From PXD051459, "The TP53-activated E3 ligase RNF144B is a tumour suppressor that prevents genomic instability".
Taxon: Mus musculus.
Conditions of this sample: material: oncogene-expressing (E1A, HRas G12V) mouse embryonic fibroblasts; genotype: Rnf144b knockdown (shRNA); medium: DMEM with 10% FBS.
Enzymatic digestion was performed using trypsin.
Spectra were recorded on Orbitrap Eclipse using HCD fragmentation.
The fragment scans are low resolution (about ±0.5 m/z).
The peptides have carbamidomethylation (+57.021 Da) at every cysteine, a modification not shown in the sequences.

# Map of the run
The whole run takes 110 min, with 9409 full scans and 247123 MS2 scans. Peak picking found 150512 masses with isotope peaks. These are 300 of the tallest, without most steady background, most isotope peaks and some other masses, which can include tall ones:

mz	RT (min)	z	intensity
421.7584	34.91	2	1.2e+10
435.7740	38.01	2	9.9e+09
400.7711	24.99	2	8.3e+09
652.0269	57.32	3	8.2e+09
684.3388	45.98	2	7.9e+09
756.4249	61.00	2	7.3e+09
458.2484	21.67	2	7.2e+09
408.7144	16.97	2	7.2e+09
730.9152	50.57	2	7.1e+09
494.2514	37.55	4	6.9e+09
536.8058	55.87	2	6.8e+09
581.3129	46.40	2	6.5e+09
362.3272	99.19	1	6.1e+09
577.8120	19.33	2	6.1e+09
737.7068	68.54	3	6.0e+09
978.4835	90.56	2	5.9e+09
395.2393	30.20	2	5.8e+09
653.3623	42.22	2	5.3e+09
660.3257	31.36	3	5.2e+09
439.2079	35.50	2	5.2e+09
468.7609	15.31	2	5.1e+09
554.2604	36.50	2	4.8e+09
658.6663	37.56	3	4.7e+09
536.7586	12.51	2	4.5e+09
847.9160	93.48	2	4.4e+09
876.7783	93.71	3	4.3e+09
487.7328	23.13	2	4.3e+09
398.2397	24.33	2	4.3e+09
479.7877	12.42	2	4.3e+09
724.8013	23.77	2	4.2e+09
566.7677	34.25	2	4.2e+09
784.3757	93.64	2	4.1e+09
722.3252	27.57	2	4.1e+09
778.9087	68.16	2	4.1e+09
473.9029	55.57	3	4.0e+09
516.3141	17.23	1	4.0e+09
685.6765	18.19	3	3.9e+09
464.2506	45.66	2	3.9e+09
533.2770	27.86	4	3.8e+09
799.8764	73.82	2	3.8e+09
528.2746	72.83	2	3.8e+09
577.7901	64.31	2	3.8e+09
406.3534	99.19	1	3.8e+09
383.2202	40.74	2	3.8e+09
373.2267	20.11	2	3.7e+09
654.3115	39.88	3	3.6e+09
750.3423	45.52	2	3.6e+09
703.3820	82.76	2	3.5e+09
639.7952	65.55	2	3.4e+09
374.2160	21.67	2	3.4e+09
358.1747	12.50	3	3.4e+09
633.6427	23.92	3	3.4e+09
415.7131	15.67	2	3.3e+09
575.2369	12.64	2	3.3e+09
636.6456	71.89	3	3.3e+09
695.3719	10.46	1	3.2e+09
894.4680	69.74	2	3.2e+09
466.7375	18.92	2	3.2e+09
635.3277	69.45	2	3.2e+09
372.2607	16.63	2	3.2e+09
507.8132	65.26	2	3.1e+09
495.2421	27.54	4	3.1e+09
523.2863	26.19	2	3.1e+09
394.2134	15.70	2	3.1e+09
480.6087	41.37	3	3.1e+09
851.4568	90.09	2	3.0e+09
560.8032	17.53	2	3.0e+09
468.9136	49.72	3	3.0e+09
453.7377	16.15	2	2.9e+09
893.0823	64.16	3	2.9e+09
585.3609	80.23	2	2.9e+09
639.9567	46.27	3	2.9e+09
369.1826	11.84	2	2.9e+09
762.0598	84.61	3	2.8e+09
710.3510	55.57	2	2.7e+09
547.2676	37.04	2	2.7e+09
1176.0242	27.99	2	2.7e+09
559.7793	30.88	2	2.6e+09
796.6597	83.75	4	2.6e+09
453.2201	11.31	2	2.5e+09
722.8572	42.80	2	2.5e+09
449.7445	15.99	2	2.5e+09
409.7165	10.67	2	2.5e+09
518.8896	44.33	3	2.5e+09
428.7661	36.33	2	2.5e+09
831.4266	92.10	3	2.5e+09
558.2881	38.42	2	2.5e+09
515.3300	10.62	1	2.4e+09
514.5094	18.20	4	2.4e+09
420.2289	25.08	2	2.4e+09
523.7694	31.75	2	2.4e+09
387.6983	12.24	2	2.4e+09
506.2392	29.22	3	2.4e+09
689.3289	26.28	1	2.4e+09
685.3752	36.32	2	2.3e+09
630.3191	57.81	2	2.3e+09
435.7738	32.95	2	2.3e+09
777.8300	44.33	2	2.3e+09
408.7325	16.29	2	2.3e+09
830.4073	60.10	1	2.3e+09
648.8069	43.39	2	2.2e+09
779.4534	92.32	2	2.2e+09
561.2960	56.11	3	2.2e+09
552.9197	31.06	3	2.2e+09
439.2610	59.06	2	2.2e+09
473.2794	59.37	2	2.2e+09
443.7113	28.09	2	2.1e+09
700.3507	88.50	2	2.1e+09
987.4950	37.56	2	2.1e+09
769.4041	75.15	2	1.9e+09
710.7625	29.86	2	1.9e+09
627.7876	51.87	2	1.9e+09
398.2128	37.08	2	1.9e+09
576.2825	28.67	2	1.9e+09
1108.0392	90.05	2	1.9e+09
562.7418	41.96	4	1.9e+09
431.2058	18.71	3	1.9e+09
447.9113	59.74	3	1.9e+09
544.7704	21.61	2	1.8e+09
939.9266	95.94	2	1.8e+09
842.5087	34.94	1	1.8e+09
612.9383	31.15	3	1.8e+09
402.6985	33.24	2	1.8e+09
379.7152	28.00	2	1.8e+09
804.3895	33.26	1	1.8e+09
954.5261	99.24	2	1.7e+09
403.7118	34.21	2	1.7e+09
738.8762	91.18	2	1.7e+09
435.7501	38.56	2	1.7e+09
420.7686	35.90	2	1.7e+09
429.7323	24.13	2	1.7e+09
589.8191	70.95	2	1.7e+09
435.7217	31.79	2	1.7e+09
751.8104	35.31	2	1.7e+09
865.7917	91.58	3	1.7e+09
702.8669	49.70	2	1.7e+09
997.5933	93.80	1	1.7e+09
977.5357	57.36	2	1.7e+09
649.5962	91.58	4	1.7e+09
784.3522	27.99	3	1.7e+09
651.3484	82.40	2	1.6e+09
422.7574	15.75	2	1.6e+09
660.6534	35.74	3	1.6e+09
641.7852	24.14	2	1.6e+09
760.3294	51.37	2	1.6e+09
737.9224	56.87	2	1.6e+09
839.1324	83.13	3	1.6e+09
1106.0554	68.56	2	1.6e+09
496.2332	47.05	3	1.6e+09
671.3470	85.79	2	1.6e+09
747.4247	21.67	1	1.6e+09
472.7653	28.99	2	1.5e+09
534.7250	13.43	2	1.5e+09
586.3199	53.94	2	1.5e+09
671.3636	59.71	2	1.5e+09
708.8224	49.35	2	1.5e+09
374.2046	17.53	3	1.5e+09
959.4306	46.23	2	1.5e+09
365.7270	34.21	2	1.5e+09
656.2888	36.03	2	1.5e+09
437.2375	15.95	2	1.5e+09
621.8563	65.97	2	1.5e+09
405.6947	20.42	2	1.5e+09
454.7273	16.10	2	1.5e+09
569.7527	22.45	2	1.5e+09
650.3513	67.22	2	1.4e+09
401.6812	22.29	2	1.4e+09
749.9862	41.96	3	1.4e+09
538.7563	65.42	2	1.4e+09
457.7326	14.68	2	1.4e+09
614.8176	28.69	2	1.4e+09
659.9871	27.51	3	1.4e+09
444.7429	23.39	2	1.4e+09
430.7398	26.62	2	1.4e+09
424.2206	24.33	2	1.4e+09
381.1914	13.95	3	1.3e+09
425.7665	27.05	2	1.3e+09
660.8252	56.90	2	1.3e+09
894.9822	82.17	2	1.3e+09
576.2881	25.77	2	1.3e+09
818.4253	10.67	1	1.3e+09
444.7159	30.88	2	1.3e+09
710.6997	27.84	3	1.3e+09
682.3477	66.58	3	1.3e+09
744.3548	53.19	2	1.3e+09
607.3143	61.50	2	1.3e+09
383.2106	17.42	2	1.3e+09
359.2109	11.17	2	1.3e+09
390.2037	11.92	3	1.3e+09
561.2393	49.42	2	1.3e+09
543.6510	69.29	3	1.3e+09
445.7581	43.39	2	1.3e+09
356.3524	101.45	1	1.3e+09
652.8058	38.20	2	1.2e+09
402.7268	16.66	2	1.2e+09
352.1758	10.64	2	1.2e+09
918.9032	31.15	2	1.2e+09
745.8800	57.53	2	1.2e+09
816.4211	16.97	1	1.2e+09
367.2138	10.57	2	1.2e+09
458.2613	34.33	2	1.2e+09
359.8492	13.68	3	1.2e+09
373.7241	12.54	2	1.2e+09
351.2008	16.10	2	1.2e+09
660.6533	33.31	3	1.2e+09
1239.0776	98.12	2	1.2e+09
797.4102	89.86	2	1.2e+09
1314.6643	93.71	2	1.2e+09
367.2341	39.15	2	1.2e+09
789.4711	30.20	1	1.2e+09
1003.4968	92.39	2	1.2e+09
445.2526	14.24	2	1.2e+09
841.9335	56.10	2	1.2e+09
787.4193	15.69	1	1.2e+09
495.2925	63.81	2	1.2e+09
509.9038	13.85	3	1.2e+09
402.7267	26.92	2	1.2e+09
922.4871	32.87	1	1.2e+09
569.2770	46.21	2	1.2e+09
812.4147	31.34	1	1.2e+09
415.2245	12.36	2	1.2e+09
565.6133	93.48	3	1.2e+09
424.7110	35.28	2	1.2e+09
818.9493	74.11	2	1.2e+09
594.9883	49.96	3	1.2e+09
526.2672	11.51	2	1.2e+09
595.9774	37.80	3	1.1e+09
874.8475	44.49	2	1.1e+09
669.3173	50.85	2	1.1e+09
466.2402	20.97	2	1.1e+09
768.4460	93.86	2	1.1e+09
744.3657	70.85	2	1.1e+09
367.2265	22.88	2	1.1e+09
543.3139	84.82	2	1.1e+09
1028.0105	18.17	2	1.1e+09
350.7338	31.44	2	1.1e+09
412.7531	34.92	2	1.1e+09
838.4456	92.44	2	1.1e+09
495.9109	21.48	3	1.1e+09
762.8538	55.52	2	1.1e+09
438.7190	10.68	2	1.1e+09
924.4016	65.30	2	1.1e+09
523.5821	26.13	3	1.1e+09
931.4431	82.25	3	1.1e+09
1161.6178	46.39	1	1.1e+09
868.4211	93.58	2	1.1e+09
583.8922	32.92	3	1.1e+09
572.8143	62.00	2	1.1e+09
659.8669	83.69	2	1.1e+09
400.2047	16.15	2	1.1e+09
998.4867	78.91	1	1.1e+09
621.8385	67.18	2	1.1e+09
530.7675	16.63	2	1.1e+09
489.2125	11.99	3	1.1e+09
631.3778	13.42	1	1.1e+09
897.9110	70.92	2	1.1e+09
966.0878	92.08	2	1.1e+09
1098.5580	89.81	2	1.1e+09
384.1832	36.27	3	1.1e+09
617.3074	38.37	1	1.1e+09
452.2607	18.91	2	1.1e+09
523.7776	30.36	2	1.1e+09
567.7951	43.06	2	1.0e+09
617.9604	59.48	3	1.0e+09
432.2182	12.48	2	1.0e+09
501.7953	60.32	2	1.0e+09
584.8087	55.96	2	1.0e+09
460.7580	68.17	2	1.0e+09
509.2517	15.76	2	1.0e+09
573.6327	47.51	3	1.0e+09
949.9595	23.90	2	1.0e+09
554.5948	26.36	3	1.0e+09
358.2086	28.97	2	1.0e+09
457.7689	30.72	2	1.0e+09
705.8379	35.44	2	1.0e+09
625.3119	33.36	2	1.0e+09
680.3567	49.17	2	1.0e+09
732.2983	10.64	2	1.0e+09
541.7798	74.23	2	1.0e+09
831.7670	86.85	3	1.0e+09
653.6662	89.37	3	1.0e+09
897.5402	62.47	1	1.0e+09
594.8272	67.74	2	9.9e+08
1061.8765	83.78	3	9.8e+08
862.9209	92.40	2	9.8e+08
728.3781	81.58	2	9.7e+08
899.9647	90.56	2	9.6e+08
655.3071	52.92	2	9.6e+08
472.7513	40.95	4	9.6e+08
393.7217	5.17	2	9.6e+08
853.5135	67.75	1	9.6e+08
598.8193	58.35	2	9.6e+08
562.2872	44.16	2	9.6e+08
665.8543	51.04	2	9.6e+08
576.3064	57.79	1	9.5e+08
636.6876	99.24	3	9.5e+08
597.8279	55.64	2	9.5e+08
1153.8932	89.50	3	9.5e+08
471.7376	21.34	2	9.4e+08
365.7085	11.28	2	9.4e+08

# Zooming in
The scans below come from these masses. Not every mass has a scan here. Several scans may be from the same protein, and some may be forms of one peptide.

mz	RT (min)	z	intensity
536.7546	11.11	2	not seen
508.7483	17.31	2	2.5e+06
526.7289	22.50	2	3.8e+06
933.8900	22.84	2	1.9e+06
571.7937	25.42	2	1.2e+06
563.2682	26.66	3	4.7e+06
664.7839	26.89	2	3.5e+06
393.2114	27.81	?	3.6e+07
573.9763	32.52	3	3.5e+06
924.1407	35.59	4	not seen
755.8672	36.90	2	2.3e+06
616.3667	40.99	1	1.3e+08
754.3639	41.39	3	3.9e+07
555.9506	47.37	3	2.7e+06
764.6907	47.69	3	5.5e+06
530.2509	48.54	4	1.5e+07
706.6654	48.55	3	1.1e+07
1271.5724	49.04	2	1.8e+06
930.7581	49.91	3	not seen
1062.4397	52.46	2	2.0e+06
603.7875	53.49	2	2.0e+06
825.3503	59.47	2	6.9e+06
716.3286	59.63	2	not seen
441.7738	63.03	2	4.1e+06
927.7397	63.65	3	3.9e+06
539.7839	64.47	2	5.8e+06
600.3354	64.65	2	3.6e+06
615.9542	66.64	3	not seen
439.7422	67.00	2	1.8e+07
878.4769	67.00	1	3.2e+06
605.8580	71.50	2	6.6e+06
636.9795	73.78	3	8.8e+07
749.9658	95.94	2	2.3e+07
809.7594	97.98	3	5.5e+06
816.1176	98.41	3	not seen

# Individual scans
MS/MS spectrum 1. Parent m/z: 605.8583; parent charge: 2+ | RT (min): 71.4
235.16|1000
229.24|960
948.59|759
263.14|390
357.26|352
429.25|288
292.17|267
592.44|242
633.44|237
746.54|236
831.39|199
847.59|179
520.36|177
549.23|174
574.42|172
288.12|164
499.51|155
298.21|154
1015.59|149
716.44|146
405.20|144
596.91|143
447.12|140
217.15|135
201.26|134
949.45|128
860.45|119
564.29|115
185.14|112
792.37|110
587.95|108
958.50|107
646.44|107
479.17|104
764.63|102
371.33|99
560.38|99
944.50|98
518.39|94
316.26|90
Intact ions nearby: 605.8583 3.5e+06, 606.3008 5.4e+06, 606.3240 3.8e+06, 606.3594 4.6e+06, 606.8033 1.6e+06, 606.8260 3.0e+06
Suggested sequence: YVTTLLYKPI
Estimated confidence: almost certain, 99%
Fragment ions: 229.24 (y2), 235.16 (a2), 263.14 (b2), 357.26 (y3), 520.36 (y4), 560.38 (b5-H2O), 596.91 (parent-H2O++), 633.44 (y5), 746.54 (y6), 847.59 (y7), 948.59 (y8), 949.45 (y8 isotope)

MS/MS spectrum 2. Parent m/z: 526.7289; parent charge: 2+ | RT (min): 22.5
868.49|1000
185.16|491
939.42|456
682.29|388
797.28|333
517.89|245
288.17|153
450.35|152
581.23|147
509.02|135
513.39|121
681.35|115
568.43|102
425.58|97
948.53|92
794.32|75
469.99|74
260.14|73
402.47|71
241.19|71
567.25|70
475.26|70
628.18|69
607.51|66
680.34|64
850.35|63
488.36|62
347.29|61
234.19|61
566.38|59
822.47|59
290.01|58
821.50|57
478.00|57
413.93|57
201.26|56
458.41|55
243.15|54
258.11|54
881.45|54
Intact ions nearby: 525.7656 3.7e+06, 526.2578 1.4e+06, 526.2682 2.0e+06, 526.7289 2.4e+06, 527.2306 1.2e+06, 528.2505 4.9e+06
Suggested sequence: LAADTMCDR
Estimated confidence: almost certain, 99%
Fragment ions: 185.16 (b2), 450.35 (y3), 517.89 (parent-H2O++), 581.23 (y4), 682.29 (y5), 797.28 (y6), 868.49 (y7), 939.42 (y8)

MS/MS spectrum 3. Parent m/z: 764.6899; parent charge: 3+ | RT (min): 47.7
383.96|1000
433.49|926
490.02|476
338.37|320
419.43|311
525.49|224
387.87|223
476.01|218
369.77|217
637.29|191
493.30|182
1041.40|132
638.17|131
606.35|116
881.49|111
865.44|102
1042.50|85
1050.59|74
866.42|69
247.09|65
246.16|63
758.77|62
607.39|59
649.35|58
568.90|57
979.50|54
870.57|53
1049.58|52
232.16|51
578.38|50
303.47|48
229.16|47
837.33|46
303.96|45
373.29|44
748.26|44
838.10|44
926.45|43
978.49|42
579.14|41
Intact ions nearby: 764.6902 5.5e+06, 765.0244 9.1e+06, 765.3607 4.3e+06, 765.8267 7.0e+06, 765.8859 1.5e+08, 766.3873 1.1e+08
Suggested sequence: RQAHLCVLASN[Deamidated]CDEPMYVK
Estimated confidence: highly likely, 90%
Fragment ions: 229.16 (y2-NH3), 246.16 (y2), 247.09 (b4++), 383.96 (b6++ or y6++), 433.49 (b7++), 490.02 (b8++), 493.30 (b4), 525.49 (b9++), 568.90 (b10++), 578.38 (a5), 606.35 (b5), 607.39 (b5 isotope), 637.29 (y5), 758.77 (parent-H2O+++), 865.44 (b7), 866.42 (b7 isotope), 881.49 (y7), 978.49 (b8), 1041.40 (y8), 1042.50 (y8 isotope), 1049.58 (b9)

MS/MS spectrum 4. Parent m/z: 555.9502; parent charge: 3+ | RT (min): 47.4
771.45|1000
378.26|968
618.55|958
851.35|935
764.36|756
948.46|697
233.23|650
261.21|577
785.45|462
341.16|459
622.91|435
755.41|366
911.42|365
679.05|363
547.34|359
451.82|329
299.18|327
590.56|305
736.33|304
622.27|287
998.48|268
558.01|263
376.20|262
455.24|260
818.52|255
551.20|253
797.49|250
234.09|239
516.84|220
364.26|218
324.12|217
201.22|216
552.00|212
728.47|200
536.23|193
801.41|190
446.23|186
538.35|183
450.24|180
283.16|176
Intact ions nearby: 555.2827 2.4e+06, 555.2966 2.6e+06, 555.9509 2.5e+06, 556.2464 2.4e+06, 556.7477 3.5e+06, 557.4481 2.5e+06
Suggested sequence: RINAYHFPDELYK
Estimated confidence: almost certain, 99%
Fragment ions: 378.26 (b6++), 451.82 (b7++), 455.24 (b4), 558.01 (b9++), 622.27 (b10++), 679.05 (b11++), 755.41 (b6 or y12++), 764.36 (y6), 911.42 (y7)

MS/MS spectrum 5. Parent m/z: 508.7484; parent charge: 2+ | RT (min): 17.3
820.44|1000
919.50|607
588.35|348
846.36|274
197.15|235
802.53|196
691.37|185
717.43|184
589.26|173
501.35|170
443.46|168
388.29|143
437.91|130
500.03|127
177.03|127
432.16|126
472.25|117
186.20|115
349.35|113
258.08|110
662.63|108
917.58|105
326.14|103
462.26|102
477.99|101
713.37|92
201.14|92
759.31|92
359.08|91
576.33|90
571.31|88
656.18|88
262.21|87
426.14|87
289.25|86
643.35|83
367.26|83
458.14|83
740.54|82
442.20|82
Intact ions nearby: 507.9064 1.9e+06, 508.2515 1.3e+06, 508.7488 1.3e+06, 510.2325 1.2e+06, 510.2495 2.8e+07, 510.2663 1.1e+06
Suggested sequence: PVEDNISDK
Estimated confidence: almost certain, 99%
Fragment ions: 197.15 (b2), 262.21 (y2), 326.14 (b3), 349.35 (y3), 462.26 (y4), 500.03 (parent-H2O++), 576.33 (y5), 691.37 (y6), 820.44 (y7), 919.50 (y8)

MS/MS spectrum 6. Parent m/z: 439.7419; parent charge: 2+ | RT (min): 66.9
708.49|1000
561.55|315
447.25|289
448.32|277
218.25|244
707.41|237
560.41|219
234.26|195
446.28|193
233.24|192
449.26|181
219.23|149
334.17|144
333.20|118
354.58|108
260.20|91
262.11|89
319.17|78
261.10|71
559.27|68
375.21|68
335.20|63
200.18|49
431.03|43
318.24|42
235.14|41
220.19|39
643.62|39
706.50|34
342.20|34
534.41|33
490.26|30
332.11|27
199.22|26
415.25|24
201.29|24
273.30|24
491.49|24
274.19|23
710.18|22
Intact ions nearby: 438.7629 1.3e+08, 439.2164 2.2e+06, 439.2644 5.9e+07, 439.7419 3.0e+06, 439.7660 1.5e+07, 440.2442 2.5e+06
Suggested sequence: IFGLEGSR
Estimated confidence: highly likely, 95%
Fragment ions: 233.24 (a2), 262.11 (y2), 318.24 (b3), 319.17 (y3), 560.41 (b5), 561.55 (y5)

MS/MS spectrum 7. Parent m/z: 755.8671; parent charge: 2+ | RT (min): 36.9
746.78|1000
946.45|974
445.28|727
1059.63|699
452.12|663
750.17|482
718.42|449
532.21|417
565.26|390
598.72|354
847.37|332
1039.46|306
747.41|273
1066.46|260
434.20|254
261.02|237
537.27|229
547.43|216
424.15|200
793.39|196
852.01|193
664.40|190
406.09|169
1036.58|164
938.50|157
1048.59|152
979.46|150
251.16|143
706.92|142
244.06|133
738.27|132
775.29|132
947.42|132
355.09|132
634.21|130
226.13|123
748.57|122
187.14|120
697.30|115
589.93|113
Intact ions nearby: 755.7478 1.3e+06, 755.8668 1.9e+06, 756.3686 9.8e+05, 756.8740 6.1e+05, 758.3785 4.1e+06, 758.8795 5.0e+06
Suggested sequence: ENAHIVEWSPSGGK
Estimated confidence: almost certain, 99%
Fragment ions: 187.14 (y2-NH3), 226.13 (b2-H2O), 244.06 (b2), 261.02 (y3), 424.15 (a4 or y8++), 434.20 (b4-H2O), 445.28 (y5), 452.12 (b4), 532.21 (y6), 537.27 (a5), 547.43 (b5-H2O), 565.26 (b5), 589.93 (y11-H2O++), 598.72 (y11++), 664.40 (b6), 718.42 (y7), 746.78 (parent-H2O++), 775.29 (b7-H2O), 793.39 (b7), 847.37 (y8), 946.45 (y9), 947.42 (y9 isotope), 979.46 (b8), 1048.59 (b9-H2O), 1059.63 (y10), 1066.46 (b9)

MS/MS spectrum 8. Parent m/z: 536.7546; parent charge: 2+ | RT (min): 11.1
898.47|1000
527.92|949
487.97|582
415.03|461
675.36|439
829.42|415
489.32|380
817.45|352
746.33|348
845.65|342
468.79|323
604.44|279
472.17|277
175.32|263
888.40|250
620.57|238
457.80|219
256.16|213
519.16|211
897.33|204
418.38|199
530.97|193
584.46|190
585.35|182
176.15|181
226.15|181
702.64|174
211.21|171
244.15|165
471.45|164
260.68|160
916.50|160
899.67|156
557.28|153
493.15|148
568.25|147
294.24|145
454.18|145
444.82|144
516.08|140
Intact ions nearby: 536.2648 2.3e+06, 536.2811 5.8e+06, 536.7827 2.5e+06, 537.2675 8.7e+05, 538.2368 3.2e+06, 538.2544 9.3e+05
Suggested sequence: SPAAAAADGGER
Estimated confidence: highly likely, 95%
Fragment ions: 175.32 (y1), 256.16 (b3), 418.38 (y4), 444.82 (y10++), 527.92 (parent-H2O++), 604.44 (y6), 675.36 (y7), 746.33 (y8), 817.45 (y9), 888.40 (y10), 898.47 (b11), 899.67 (b11 isotope)

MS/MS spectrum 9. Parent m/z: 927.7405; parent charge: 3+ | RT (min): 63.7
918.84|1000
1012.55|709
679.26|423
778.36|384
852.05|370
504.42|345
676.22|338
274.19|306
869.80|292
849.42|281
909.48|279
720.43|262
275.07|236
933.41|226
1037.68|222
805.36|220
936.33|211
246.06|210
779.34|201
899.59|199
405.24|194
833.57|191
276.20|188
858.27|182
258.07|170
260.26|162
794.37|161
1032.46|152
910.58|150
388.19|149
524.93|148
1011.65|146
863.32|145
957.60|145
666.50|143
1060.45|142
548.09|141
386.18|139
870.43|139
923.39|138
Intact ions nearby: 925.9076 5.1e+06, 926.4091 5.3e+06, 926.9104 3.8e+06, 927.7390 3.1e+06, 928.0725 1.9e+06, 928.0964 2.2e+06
Suggested sequence: SWNCPLPRPDGCMGDTSAVSSVCAR as its M+1 isotope
Estimated confidence: almost certain, 99%
Fragment ions: 246.06 (y2 or a2), 274.19 (b2), 388.19 (b3 or y3-H2O), 548.09 (b4), 679.26 (y6), 778.36 (y7), 849.42 (y8), 863.32 (b15-H2O++), 936.33 (y9), 957.60 (b17-H2O++), 1011.65 (b8 or y19++), 1037.68 (y10)

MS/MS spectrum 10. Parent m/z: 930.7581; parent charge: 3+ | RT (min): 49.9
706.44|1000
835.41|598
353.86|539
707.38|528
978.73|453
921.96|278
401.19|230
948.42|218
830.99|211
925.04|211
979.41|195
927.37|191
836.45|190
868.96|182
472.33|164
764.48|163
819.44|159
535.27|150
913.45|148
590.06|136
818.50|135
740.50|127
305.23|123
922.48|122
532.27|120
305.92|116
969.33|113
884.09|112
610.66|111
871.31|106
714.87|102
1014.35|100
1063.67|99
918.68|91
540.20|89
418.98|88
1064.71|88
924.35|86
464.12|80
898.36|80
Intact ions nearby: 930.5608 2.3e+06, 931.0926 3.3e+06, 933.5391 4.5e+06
Suggested sequence: VSNPDNHAPYSEGDEDDLEPHAIIR
Estimated confidence: highly likely, 90%
Fragment ions: 353.86 (y6++), 401.19 (y3), 472.33 (y4), 532.27 (y9++), 590.06 (y10++), 706.44 (y6), 707.38 (y6 isotope), 740.50 (y13++), 764.48 (b7), 830.99 (y22+++), 835.41 (y7 or b8), 868.96 (y23+++), 921.96 (b17++), 925.04 (parent-H2O+++), 948.42 (y8), 978.73 (y17++ or b18++), 1014.35 (y18++), 1063.67 (y9)

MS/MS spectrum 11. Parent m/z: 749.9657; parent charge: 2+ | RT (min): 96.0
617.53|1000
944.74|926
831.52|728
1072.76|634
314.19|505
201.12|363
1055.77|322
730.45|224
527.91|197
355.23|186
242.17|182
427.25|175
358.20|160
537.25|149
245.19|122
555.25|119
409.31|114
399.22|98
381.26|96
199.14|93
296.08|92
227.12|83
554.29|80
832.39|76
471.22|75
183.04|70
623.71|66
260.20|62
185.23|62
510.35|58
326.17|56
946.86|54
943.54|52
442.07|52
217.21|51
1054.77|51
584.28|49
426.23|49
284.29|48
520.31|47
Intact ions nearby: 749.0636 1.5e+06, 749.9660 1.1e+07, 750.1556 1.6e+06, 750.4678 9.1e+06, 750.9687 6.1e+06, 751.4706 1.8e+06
Suggested sequence: EALLQITIPFLLK
Estimated confidence: almost certain, 99%
Fragment ions: 183.04 (b2-H2O), 201.12 (b2), 242.17 (y2-H2O), 260.20 (y2), 296.08 (b3-H2O), 314.19 (b3), 355.23 (y3-H2O), 399.22 (a4), 409.31 (b4-H2O), 427.25 (b4), 520.31 (y4), 527.91 (y9-H2O++), 537.25 (b5-H2O), 555.25 (b5), 617.53 (y5), 730.45 (y6), 831.52 (y7), 832.39 (y7 isotope), 944.74 (y8), 1054.77 (y9-H2O), 1072.76 (y9)

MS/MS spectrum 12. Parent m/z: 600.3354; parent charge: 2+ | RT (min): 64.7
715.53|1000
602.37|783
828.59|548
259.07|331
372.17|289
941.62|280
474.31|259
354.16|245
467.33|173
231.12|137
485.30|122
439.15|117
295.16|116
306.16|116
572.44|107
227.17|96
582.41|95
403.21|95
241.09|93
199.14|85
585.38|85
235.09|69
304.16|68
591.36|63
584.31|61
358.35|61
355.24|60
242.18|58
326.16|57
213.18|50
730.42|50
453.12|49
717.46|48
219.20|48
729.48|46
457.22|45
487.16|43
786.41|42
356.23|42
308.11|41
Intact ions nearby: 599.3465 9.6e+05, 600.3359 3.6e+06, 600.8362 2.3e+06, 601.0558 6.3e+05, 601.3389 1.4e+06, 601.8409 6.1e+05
Suggested sequence: EELLIQAVER
Estimated confidence: almost certain, 99%
Fragment ions: 231.12 (a2), 241.09 (b2-H2O), 259.07 (b2), 304.16 (y2), 354.16 (b3-H2O), 355.24 (b3-H2O isotope), 358.35 (y6++), 372.17 (b3), 403.21 (y3), 467.33 (b4-H2O), 474.31 (y4), 485.30 (b4), 584.31 (y5-H2O), 585.38 (y5-NH3), 591.36 (parent-H2O++), 602.37 (y5), 715.53 (y6), 828.59 (y7), 941.62 (y8)

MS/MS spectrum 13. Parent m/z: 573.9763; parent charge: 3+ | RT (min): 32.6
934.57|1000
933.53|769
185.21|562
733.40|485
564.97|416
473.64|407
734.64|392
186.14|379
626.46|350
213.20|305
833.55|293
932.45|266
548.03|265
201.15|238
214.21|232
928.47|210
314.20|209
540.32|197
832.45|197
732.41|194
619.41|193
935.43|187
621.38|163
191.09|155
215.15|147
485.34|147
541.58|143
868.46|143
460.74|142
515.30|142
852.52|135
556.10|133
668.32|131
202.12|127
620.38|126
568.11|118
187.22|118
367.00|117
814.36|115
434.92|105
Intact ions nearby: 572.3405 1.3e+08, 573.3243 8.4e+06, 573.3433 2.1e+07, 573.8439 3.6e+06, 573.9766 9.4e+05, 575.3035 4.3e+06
Suggested sequence: RLIQDPETVQHLDR
Estimated confidence: highly likely, 90%
Fragment ions: 434.92 (y7++), 540.32 (y4), 548.03 (y9++), 568.11 (parent-H2O+++), 626.46 (b5), 668.32 (y5), 852.52 (b7), 868.46 (y7)

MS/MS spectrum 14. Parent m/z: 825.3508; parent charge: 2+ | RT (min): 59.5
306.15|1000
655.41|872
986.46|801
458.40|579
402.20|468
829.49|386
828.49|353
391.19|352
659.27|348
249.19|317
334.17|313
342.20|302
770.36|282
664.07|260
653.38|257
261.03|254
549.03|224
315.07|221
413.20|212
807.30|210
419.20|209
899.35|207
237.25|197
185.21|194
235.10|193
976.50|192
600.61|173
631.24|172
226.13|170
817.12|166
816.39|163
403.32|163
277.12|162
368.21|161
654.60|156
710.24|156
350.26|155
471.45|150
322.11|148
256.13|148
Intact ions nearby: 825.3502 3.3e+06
Suggested sequence: AAYLNMSEDPSHPSM
Estimated confidence: almost certain, 99%
Fragment ions: 237.25 (y2), 306.15 (b3), 334.17 (y3), 419.20 (b4), 655.41 (y6), 770.36 (y7), 816.39 (parent-H2O++), 899.35 (y8), 986.46 (y9)

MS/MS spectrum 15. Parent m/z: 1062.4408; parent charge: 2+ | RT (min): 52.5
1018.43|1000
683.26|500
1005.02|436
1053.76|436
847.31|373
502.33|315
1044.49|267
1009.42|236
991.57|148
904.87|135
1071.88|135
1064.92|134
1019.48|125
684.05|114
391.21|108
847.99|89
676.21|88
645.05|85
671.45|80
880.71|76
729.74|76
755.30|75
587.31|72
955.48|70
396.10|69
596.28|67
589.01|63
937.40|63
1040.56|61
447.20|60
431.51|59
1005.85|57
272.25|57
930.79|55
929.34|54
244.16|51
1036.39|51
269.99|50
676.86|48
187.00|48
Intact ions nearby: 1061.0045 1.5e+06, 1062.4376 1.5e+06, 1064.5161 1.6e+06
Suggested sequence: DAEDAIYGRN[Deamidated]GYDYGQCR
Estimated confidence: almost certain, 98%
Fragment ions: 187.00 (b2), 502.33 (b5), 587.31 (a6), 683.26 (y5), 755.30 (y12++), 847.31 (y14++), 904.87 (y15++), 991.57 (b9), 1005.02 (y17++), 1018.43 (y8), 1019.48 (y8 isotope), 1053.76 (parent-H2O++)

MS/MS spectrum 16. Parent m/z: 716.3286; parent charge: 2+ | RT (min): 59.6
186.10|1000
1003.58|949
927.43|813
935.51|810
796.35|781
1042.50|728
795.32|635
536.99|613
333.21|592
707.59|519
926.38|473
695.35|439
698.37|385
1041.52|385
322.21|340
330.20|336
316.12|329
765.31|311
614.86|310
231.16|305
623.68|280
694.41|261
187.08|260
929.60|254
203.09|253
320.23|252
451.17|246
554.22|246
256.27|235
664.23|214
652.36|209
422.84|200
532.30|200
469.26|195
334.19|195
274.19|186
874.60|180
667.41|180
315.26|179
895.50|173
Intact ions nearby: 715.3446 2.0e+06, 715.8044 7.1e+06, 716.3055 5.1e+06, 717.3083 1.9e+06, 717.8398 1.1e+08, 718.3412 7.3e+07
Suggested sequence: DEDHGILDQFSR
Estimated confidence: highly likely, 90%
Fragment ions: 469.26 (a4), 536.99 (y9++ or y4), 554.22 (b5), 652.36 (y5), 667.41 (b6), 707.59 (parent-H2O++), 765.31 (y6), 895.50 (b8), 935.51 (y8)

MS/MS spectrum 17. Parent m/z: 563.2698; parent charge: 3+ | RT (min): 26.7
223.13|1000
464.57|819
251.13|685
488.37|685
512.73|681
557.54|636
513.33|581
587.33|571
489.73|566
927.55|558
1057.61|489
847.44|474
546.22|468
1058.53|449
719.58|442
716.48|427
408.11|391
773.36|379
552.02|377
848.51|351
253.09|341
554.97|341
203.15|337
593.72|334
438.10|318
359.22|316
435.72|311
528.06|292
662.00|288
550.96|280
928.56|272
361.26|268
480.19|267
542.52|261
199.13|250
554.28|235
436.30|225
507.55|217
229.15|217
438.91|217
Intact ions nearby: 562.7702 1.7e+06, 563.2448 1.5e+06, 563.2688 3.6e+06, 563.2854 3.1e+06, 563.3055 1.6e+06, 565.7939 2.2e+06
Suggested sequence: SYDHKPEDEVELAR
Estimated confidence: almost certain, 99%
Fragment ions: 223.13 (a2), 229.15 (y2-NH3), 251.13 (b2), 359.22 (y3), 480.19 (y12+++), 488.37 (y4), 542.52 (b9-H2O++), 557.54 (parent-H2O+++), 587.33 (y5), 593.72 (y10++), 662.00 (y11++), 716.48 (y6), 719.58 (y12++), 1057.61 (y9)

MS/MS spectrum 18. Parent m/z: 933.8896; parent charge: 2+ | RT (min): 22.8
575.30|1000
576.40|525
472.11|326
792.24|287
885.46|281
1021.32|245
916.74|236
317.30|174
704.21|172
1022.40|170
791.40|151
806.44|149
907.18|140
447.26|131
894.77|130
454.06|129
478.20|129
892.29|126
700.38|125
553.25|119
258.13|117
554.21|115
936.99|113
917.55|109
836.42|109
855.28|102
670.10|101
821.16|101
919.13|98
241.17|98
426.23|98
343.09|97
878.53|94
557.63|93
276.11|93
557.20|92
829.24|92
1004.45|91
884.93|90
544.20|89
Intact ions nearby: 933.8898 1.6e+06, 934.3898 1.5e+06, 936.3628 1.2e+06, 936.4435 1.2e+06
Suggested sequence: ESGDTVQEETSEPN[Deamidated]SEK
Estimated confidence: highly likely, 85%
Also possible: something unlisted (less likely, 15%)
Fragment ions: 258.13 (y2-H2O), 276.11 (y2), 472.11 (b5-H2O), 478.20 (y4), 557.20 (y5-H2O), 575.30 (y5), 700.38 (b7-NH3), 704.21 (y6), 791.40 (y7), 829.24 (b8-NH3), 892.29 (y8), 1004.45 (y9-NH3), 1021.32 (y9), 1022.40 (y9 isotope)

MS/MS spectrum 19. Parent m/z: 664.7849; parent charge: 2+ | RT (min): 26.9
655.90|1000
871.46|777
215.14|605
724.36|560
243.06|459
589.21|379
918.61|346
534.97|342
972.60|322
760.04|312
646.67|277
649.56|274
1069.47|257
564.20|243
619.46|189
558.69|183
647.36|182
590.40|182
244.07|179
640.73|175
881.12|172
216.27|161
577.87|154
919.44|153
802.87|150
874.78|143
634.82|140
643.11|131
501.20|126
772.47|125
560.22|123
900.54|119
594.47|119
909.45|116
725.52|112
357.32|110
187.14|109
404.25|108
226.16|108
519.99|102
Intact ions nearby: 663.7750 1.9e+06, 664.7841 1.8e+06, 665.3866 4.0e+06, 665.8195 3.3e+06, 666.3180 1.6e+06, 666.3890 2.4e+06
Suggested sequence: LENTFCCQEK
Estimated confidence: almost certain, 99%
Fragment ions: 215.14 (a2), 243.06 (b2), 357.32 (b3), 404.25 (y3), 534.97 (y8-H2O++), 564.20 (y4), 655.90 (parent-H2O++), 724.36 (y5), 725.52 (y5 isotope), 871.46 (y6), 972.60 (y7), 1069.47 (y8-NH3)

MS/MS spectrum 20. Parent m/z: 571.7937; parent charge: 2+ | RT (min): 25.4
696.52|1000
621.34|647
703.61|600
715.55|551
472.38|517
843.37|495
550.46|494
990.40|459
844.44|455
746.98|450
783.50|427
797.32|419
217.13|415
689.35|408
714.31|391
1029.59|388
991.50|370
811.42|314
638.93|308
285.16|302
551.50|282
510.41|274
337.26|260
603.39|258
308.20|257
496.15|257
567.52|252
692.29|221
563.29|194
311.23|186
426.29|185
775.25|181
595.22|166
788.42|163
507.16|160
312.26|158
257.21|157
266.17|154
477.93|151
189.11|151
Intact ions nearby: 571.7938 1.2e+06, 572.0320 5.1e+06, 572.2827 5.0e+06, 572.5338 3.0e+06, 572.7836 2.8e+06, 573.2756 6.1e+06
Suggested sequence: IGQENEPSIR
Estimated confidence: highly likely, 90%
Fragment ions: 472.38 (y4), 477.93 (y8-H2O++), 715.55 (y6), 1029.59 (y9)

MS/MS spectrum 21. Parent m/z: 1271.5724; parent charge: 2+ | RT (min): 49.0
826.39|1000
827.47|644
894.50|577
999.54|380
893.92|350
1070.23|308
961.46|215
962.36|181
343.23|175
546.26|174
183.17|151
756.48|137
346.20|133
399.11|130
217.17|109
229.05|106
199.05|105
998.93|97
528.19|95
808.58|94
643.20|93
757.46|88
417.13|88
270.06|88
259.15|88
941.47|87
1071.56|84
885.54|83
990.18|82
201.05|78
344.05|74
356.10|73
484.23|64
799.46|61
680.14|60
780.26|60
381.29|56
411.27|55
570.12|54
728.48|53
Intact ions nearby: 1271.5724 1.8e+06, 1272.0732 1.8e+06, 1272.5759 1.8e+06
Suggested sequence: EASEEPLPMETEEEDPKEEPVK
Estimated confidence: highly likely, 90%
Fragment ions: 183.17 (b2-H2O), 201.05 (b2), 229.05 (y2-NH3), 270.06 (b3-H2O), 343.23 (y3), 399.11 (b4-H2O), 417.13 (b4), 528.19 (b5-H2O), 546.26 (b5), 643.20 (b6), 756.48 (b7), 826.39 (y7), 827.47 (y7 isotope), 893.92 (y15++), 941.47 (y8), 990.18 (y17-H2O++), 998.93 (y17++)

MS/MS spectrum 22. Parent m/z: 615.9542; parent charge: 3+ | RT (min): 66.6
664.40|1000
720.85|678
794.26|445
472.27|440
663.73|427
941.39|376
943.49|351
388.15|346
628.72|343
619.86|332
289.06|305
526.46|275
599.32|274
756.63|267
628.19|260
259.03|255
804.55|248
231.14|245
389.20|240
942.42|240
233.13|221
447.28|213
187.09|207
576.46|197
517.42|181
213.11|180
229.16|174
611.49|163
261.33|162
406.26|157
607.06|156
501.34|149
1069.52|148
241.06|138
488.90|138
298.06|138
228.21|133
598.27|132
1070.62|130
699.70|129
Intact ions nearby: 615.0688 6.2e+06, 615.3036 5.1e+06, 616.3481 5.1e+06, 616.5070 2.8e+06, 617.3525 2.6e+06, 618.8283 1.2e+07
Suggested sequence: EEFLAWQHDLEANDK as its M+1 isotope
Estimated confidence: almost certain, 99%
Fragment ions: 231.14 (a2), 241.06 (b2-H2O), 259.03 (b2), 289.06 (y5++), 388.15 (b3-H2O), 406.26 (b3), 447.28 (y4), 501.34 (b4-H2O), 526.46 (y9-H2O++), 576.46 (y5), 628.72 (y10++), 663.73 (y11++), 699.70 (b11++), 794.26 (y13++), 804.55 (y7), 941.39 (y8), 942.42 (y8 isotope), 1069.52 (y9)

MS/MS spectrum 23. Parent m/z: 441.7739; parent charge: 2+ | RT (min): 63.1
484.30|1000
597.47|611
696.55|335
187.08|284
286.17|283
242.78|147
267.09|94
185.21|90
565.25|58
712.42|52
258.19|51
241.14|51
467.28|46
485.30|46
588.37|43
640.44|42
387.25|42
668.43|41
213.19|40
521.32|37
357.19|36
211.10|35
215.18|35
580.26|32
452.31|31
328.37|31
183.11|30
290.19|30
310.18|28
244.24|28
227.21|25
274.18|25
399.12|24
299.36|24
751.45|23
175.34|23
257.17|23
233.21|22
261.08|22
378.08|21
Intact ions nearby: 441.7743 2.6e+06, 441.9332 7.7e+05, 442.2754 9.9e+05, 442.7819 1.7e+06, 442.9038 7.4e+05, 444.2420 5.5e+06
Suggested sequence: DAVLPLVR
Estimated confidence: almost certain, 99%
Fragment ions: 187.08 (b2), 242.78 (y4++), 257.17 (y2-NH3), 258.19 (a3), 274.18 (y2), 286.17 (b3), 387.25 (y3), 467.28 (y4-NH3), 484.30 (y4), 485.30 (y4 isotope), 597.47 (y5), 696.55 (y6)

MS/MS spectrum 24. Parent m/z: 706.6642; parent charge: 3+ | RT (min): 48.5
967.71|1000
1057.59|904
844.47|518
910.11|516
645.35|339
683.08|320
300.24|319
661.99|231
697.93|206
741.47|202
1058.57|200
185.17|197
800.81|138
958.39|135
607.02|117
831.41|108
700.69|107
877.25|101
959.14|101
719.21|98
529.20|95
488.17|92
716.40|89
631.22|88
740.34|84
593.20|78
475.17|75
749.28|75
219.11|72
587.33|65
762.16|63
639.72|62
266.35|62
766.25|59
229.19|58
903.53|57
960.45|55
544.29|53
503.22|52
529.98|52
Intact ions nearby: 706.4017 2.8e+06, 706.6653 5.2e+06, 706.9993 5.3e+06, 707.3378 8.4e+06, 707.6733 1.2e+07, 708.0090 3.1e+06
Relative to scan 17, this peptide measures about 430.18 Da heavier. Shared peaks include that scan's y4, y5, y6, y9, y11++ and y12++.
Suggested sequence: ALDMSYDHKPEDEVELAR
Estimated confidence: almost certain, 99%
Fragment ions: 185.17 (b2), 229.19 (y2-NH3), 300.24 (b3), 488.17 (y4), 529.20 (y9++), 544.29 (b14+++), 587.33 (y5), 593.20 (y10++), 607.02 (y15+++), 645.35 (y16+++), 661.99 (y11++), 683.08 (y17+++), 700.69 (parent-H2O+++), 716.40 (y6), 719.21 (y12++), 766.25 (b13++), 800.81 (y13++), 831.41 (y7), 844.47 (y14++), 910.11 (y15++), 960.45 (y8), 967.71 (y16++), 1057.59 (y9), 1058.57 (y9 isotope)

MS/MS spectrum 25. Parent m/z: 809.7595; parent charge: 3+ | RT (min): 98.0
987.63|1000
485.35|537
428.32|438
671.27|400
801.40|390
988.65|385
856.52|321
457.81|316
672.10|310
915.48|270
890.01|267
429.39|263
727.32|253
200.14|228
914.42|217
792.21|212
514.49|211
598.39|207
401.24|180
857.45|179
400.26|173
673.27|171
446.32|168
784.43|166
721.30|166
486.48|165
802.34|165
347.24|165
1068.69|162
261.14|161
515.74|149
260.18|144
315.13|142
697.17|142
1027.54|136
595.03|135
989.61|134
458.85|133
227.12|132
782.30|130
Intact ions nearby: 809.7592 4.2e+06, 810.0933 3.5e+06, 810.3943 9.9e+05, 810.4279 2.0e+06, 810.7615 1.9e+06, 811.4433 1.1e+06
Suggested sequence: LCGNEVQILSNLVMEELGPALK
Estimated confidence: almost certain, 99%
Fragment ions: 260.18 (y2), 401.24 (b7++), 428.32 (y4), 457.81 (b8++), 485.35 (y5), 486.48 (y5 isotope), 514.49 (b9++), 598.39 (y6), 671.27 (b12++), 721.30 (b13++), 727.32 (y7), 784.43 (b7-NH3), 801.40 (b7), 802.34 (b7 isotope), 856.52 (y8), 857.45 (y8 isotope), 914.42 (b8), 915.48 (b16++), 987.63 (y9), 988.65 (y9 isotope), 1027.54 (b9), 1068.69 (y20-H2O++ or y10-H2O)

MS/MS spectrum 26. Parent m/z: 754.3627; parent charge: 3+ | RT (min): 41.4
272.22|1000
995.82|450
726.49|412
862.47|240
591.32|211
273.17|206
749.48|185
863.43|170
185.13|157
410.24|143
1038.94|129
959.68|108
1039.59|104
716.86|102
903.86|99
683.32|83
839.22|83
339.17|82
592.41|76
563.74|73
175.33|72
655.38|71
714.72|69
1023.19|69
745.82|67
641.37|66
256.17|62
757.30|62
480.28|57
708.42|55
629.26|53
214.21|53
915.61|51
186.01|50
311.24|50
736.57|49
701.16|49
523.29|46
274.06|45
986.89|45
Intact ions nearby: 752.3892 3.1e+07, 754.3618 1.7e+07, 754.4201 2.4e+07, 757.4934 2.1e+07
Suggested sequence: LAAAEQ[Deamidated]YHQILCPGPSHDPR
Estimated confidence: more likely than not, 70%
Also possible: LAAAEQYHQ[Deamidated]ILCPGPSHDPR (less likely, 20%)
Fragment ions under the best match: 175.33 (y1), 185.13 (b2), 256.17 (b3), 272.22 (y2), 563.74 (b10++), 708.42 (y6), 716.86 (y19+++), 757.30 (y13++), 839.22 (y14++), 862.47 (y8), 863.43 (y8 isotope), 903.86 (y15++), 995.82 (b18++), 1038.94 (y18++)

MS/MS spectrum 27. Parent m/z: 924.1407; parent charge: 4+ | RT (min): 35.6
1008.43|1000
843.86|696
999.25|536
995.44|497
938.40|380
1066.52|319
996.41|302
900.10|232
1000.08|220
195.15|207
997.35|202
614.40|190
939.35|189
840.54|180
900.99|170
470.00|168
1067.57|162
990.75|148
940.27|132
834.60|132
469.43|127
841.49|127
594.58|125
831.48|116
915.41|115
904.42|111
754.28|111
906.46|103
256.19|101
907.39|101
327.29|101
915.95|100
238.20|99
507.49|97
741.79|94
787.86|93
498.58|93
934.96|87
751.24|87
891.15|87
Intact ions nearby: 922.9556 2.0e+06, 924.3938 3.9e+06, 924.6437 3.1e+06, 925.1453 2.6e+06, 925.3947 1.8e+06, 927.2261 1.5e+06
Suggested sequence: GHTGFSSN[Deamidated]SEHGTEAGQISEPGTATGEAGPSCSSASDK
Estimated confidence: about even, 55%
Also possible: GHTGFSSNSEHGTEAGQ[Deamidated]ISEPGTATGEAGPSCSSASDK (less likely, 10%); something unlisted (less likely, 35%)
Fragment ions under the best match: 195.15 (b2), 470.00 (y9++), 754.28 (y7), 840.54 (y18++), 900.10 (b18++), 938.40 (y9), 939.35 (y9 isotope), 995.44 (y10), 996.41 (y10 isotope), 999.25 (b20-H2O++), 1066.52 (y11), 1067.57 (y11 isotope)

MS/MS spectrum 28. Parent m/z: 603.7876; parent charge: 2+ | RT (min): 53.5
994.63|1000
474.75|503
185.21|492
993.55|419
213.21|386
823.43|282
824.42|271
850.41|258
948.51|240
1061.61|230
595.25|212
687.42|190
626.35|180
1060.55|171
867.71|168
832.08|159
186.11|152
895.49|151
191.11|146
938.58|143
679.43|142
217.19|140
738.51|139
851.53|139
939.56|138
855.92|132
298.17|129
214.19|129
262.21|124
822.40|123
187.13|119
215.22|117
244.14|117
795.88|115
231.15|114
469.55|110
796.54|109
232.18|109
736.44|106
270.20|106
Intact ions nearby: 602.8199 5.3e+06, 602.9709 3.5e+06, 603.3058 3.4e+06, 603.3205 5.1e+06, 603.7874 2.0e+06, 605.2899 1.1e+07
Suggested sequence: ENLYYYVDK
Estimated confidence: highly likely, 90%
Fragment ions: 244.14 (b2), 262.21 (y2), 687.42 (y5), 850.41 (y6), 851.53 (y6 isotope), 1060.55 (b8)

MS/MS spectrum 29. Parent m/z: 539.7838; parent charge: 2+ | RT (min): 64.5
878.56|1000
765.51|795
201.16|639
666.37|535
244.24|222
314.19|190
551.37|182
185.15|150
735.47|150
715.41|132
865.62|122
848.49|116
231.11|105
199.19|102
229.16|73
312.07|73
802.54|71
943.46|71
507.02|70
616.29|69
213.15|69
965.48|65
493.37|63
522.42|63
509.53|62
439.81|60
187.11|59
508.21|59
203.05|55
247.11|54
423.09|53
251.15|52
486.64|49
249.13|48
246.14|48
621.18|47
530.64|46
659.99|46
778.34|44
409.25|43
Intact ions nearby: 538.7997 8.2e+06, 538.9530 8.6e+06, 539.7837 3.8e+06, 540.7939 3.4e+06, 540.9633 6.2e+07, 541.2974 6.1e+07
Suggested sequence: SLLVDCFPK
Estimated confidence: almost certain, 99%
Fragment ions: 201.16 (b2), 244.24 (y2), 314.19 (b3), 439.81 (y7++), 551.37 (y4), 666.37 (y5), 765.51 (y6), 878.56 (y7)

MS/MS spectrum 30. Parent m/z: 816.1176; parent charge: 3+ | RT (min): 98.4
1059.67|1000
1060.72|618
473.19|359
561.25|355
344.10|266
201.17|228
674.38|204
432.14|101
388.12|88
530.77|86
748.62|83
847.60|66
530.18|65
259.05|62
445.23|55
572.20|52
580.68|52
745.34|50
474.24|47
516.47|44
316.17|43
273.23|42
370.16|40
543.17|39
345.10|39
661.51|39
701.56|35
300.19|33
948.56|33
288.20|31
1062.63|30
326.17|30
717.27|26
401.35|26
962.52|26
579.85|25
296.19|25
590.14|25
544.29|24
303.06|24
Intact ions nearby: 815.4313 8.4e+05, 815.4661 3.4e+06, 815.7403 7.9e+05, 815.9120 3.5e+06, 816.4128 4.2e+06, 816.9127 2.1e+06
Suggested sequence: WTLIM[Oxidation]LTALNNTLVEDSVKIR
Estimated confidence: about even, 40%
Also possible: something unlisted (about even, 60%)
Fragment ions: 201.17 (b3++), 388.12 (b6++), 401.35 (b3), 473.19 (y8++), 530.77 (b9++), 580.68 (y10++), 661.51 (b5), 717.27 (y6), 1059.67 (b9), 1060.72 (b9 isotope)

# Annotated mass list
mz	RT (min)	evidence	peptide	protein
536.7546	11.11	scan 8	SPAAAAADGGER	Pom121
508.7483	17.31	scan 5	PVEDNISDK	Brca1
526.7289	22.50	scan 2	LAADTMCDR	Brca1
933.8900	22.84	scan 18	ESGDTVQEETSEPN[Deamidated]SEK	Pak1ip1
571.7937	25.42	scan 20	IGQENEPSIR	Nat9
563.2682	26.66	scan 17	SYDHKPEDEVELAR	Ppm1g
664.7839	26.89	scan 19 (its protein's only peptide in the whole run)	LENTFCCQEK	Diaph3 (rests on one peptide)
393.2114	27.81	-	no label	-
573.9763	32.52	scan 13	RLIQDPETVQHLDR	Atm
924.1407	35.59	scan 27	GHTGFSSN[Deamidated]SEHGTEAGQISEPGTATGEAGPSCSSASDK (uncertain)	Ppm1g, if the peptide is right
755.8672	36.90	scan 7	ENAHIVEWSPSGGK	Pak1ip1
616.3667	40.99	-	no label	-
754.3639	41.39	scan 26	LAAAEQ[Deamidated]YHQILCPGPSHDPR (site uncertain)	Smyd5
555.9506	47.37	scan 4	RINAYHFPDELYK	Ufsp2
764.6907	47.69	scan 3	RQAHLCVLASN[Deamidated]CDEPMYVK	Rps12
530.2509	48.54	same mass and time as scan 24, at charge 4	ALDMSYDHKPEDEVELAR	Ppm1g
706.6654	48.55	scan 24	ALDMSYDHKPEDEVELAR	Ppm1g
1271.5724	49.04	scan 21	EASEEPLPMETEEEDPKEEPVK	Tcerg1
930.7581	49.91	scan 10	VSNPDNHAPYSEGDEDDLEPHAIIR	Map4k5
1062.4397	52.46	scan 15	DAEDAIYGRN[Deamidated]GYDYGQCR	Srsf9
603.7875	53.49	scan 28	ENLYYYVDK	Rasa2
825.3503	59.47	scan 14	AAYLNMSEDPSHPSM	Chd4
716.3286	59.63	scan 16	DEDHGILDQFSR	Pakap
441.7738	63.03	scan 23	DAVLPLVR	Rasa2
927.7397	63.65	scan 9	SWNCPLPRPDGCMGDTSAVSSVCAR as its M+1 isotope	Nat9
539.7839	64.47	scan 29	SLLVDCFPK	Atm
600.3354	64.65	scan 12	EELLIQAVER	Esf1
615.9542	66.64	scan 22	EEFLAWQHDLEANDK as its M+1 isotope	Prkab1
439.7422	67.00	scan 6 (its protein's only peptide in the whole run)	IFGLEGSR	Itga10 (rests on one peptide)
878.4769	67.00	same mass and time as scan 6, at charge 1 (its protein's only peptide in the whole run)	IFGLEGSR	Itga10 (rests on one peptide)
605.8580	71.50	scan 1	YVTTLLYKPI	Prkab1 (or a close relative)
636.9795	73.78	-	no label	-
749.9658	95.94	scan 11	EALLQITIPFLLK	Niban2
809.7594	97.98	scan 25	LCGNEVQILSNLVMEELGPALK	Niban2
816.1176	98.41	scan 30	WTLIM[Oxidation]LTALNNTLVEDSVKIR (only a guess)	Atm, if the peptide is right

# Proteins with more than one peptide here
- Scans 1 and 22: 2 peptides of 5'-AMP-activated protein kinase subunit beta-1 (Prkab1, Q9R078). These scans cover residues 58-72 and 261-270 of its 270 residues. 1 of the peptides could also come from a close relative.
- Scans 2 and 5: 2 peptides of Breast cancer type 1 susceptibility protein homolog (Brca1, P48754). These scans cover residues 448-456 and 923-931 of its 1812 residues.
- Scans 7 and 18: 2 peptides of p21-activated protein kinase-interacting protein 1 (Pak1ip1, Q9DCE5). These scans cover residues 165-178 and 330-346 of its 382 residues.
- Scans 9 and 20: 2 peptides of Alpha/beta-tubulin-N-acetyltransferase 9 (Nat9, Q3UG98). These scans cover residues 144-153 and 215-239 of its 241 residues.
- Scans 11 and 25: 2 peptides of Protein Niban 2 (Niban2, Q8R1F1). These scans cover residues 229-250 and 494-506 of its 749 residues.
- Scans 13 and 29: 2 peptides of Serine-protein kinase ATM (Atm, Q62388). These scans cover residues 32-45 and 1284-1292 of its 3066 residues. Scan 30 may belong here too.
- Scans 17 and 24: 2 peptides of Protein phosphatase 1G (Ppm1g, Q61074). These scans cover residues 356-373 of its 542 residues. Scan 27 may belong here too.
- Scans 23 and 28: 2 peptides of Ras GTPase-activating protein 2 (Rasa2, P58069). These scans cover residues 358-365 and 453-461 of its 847 residues.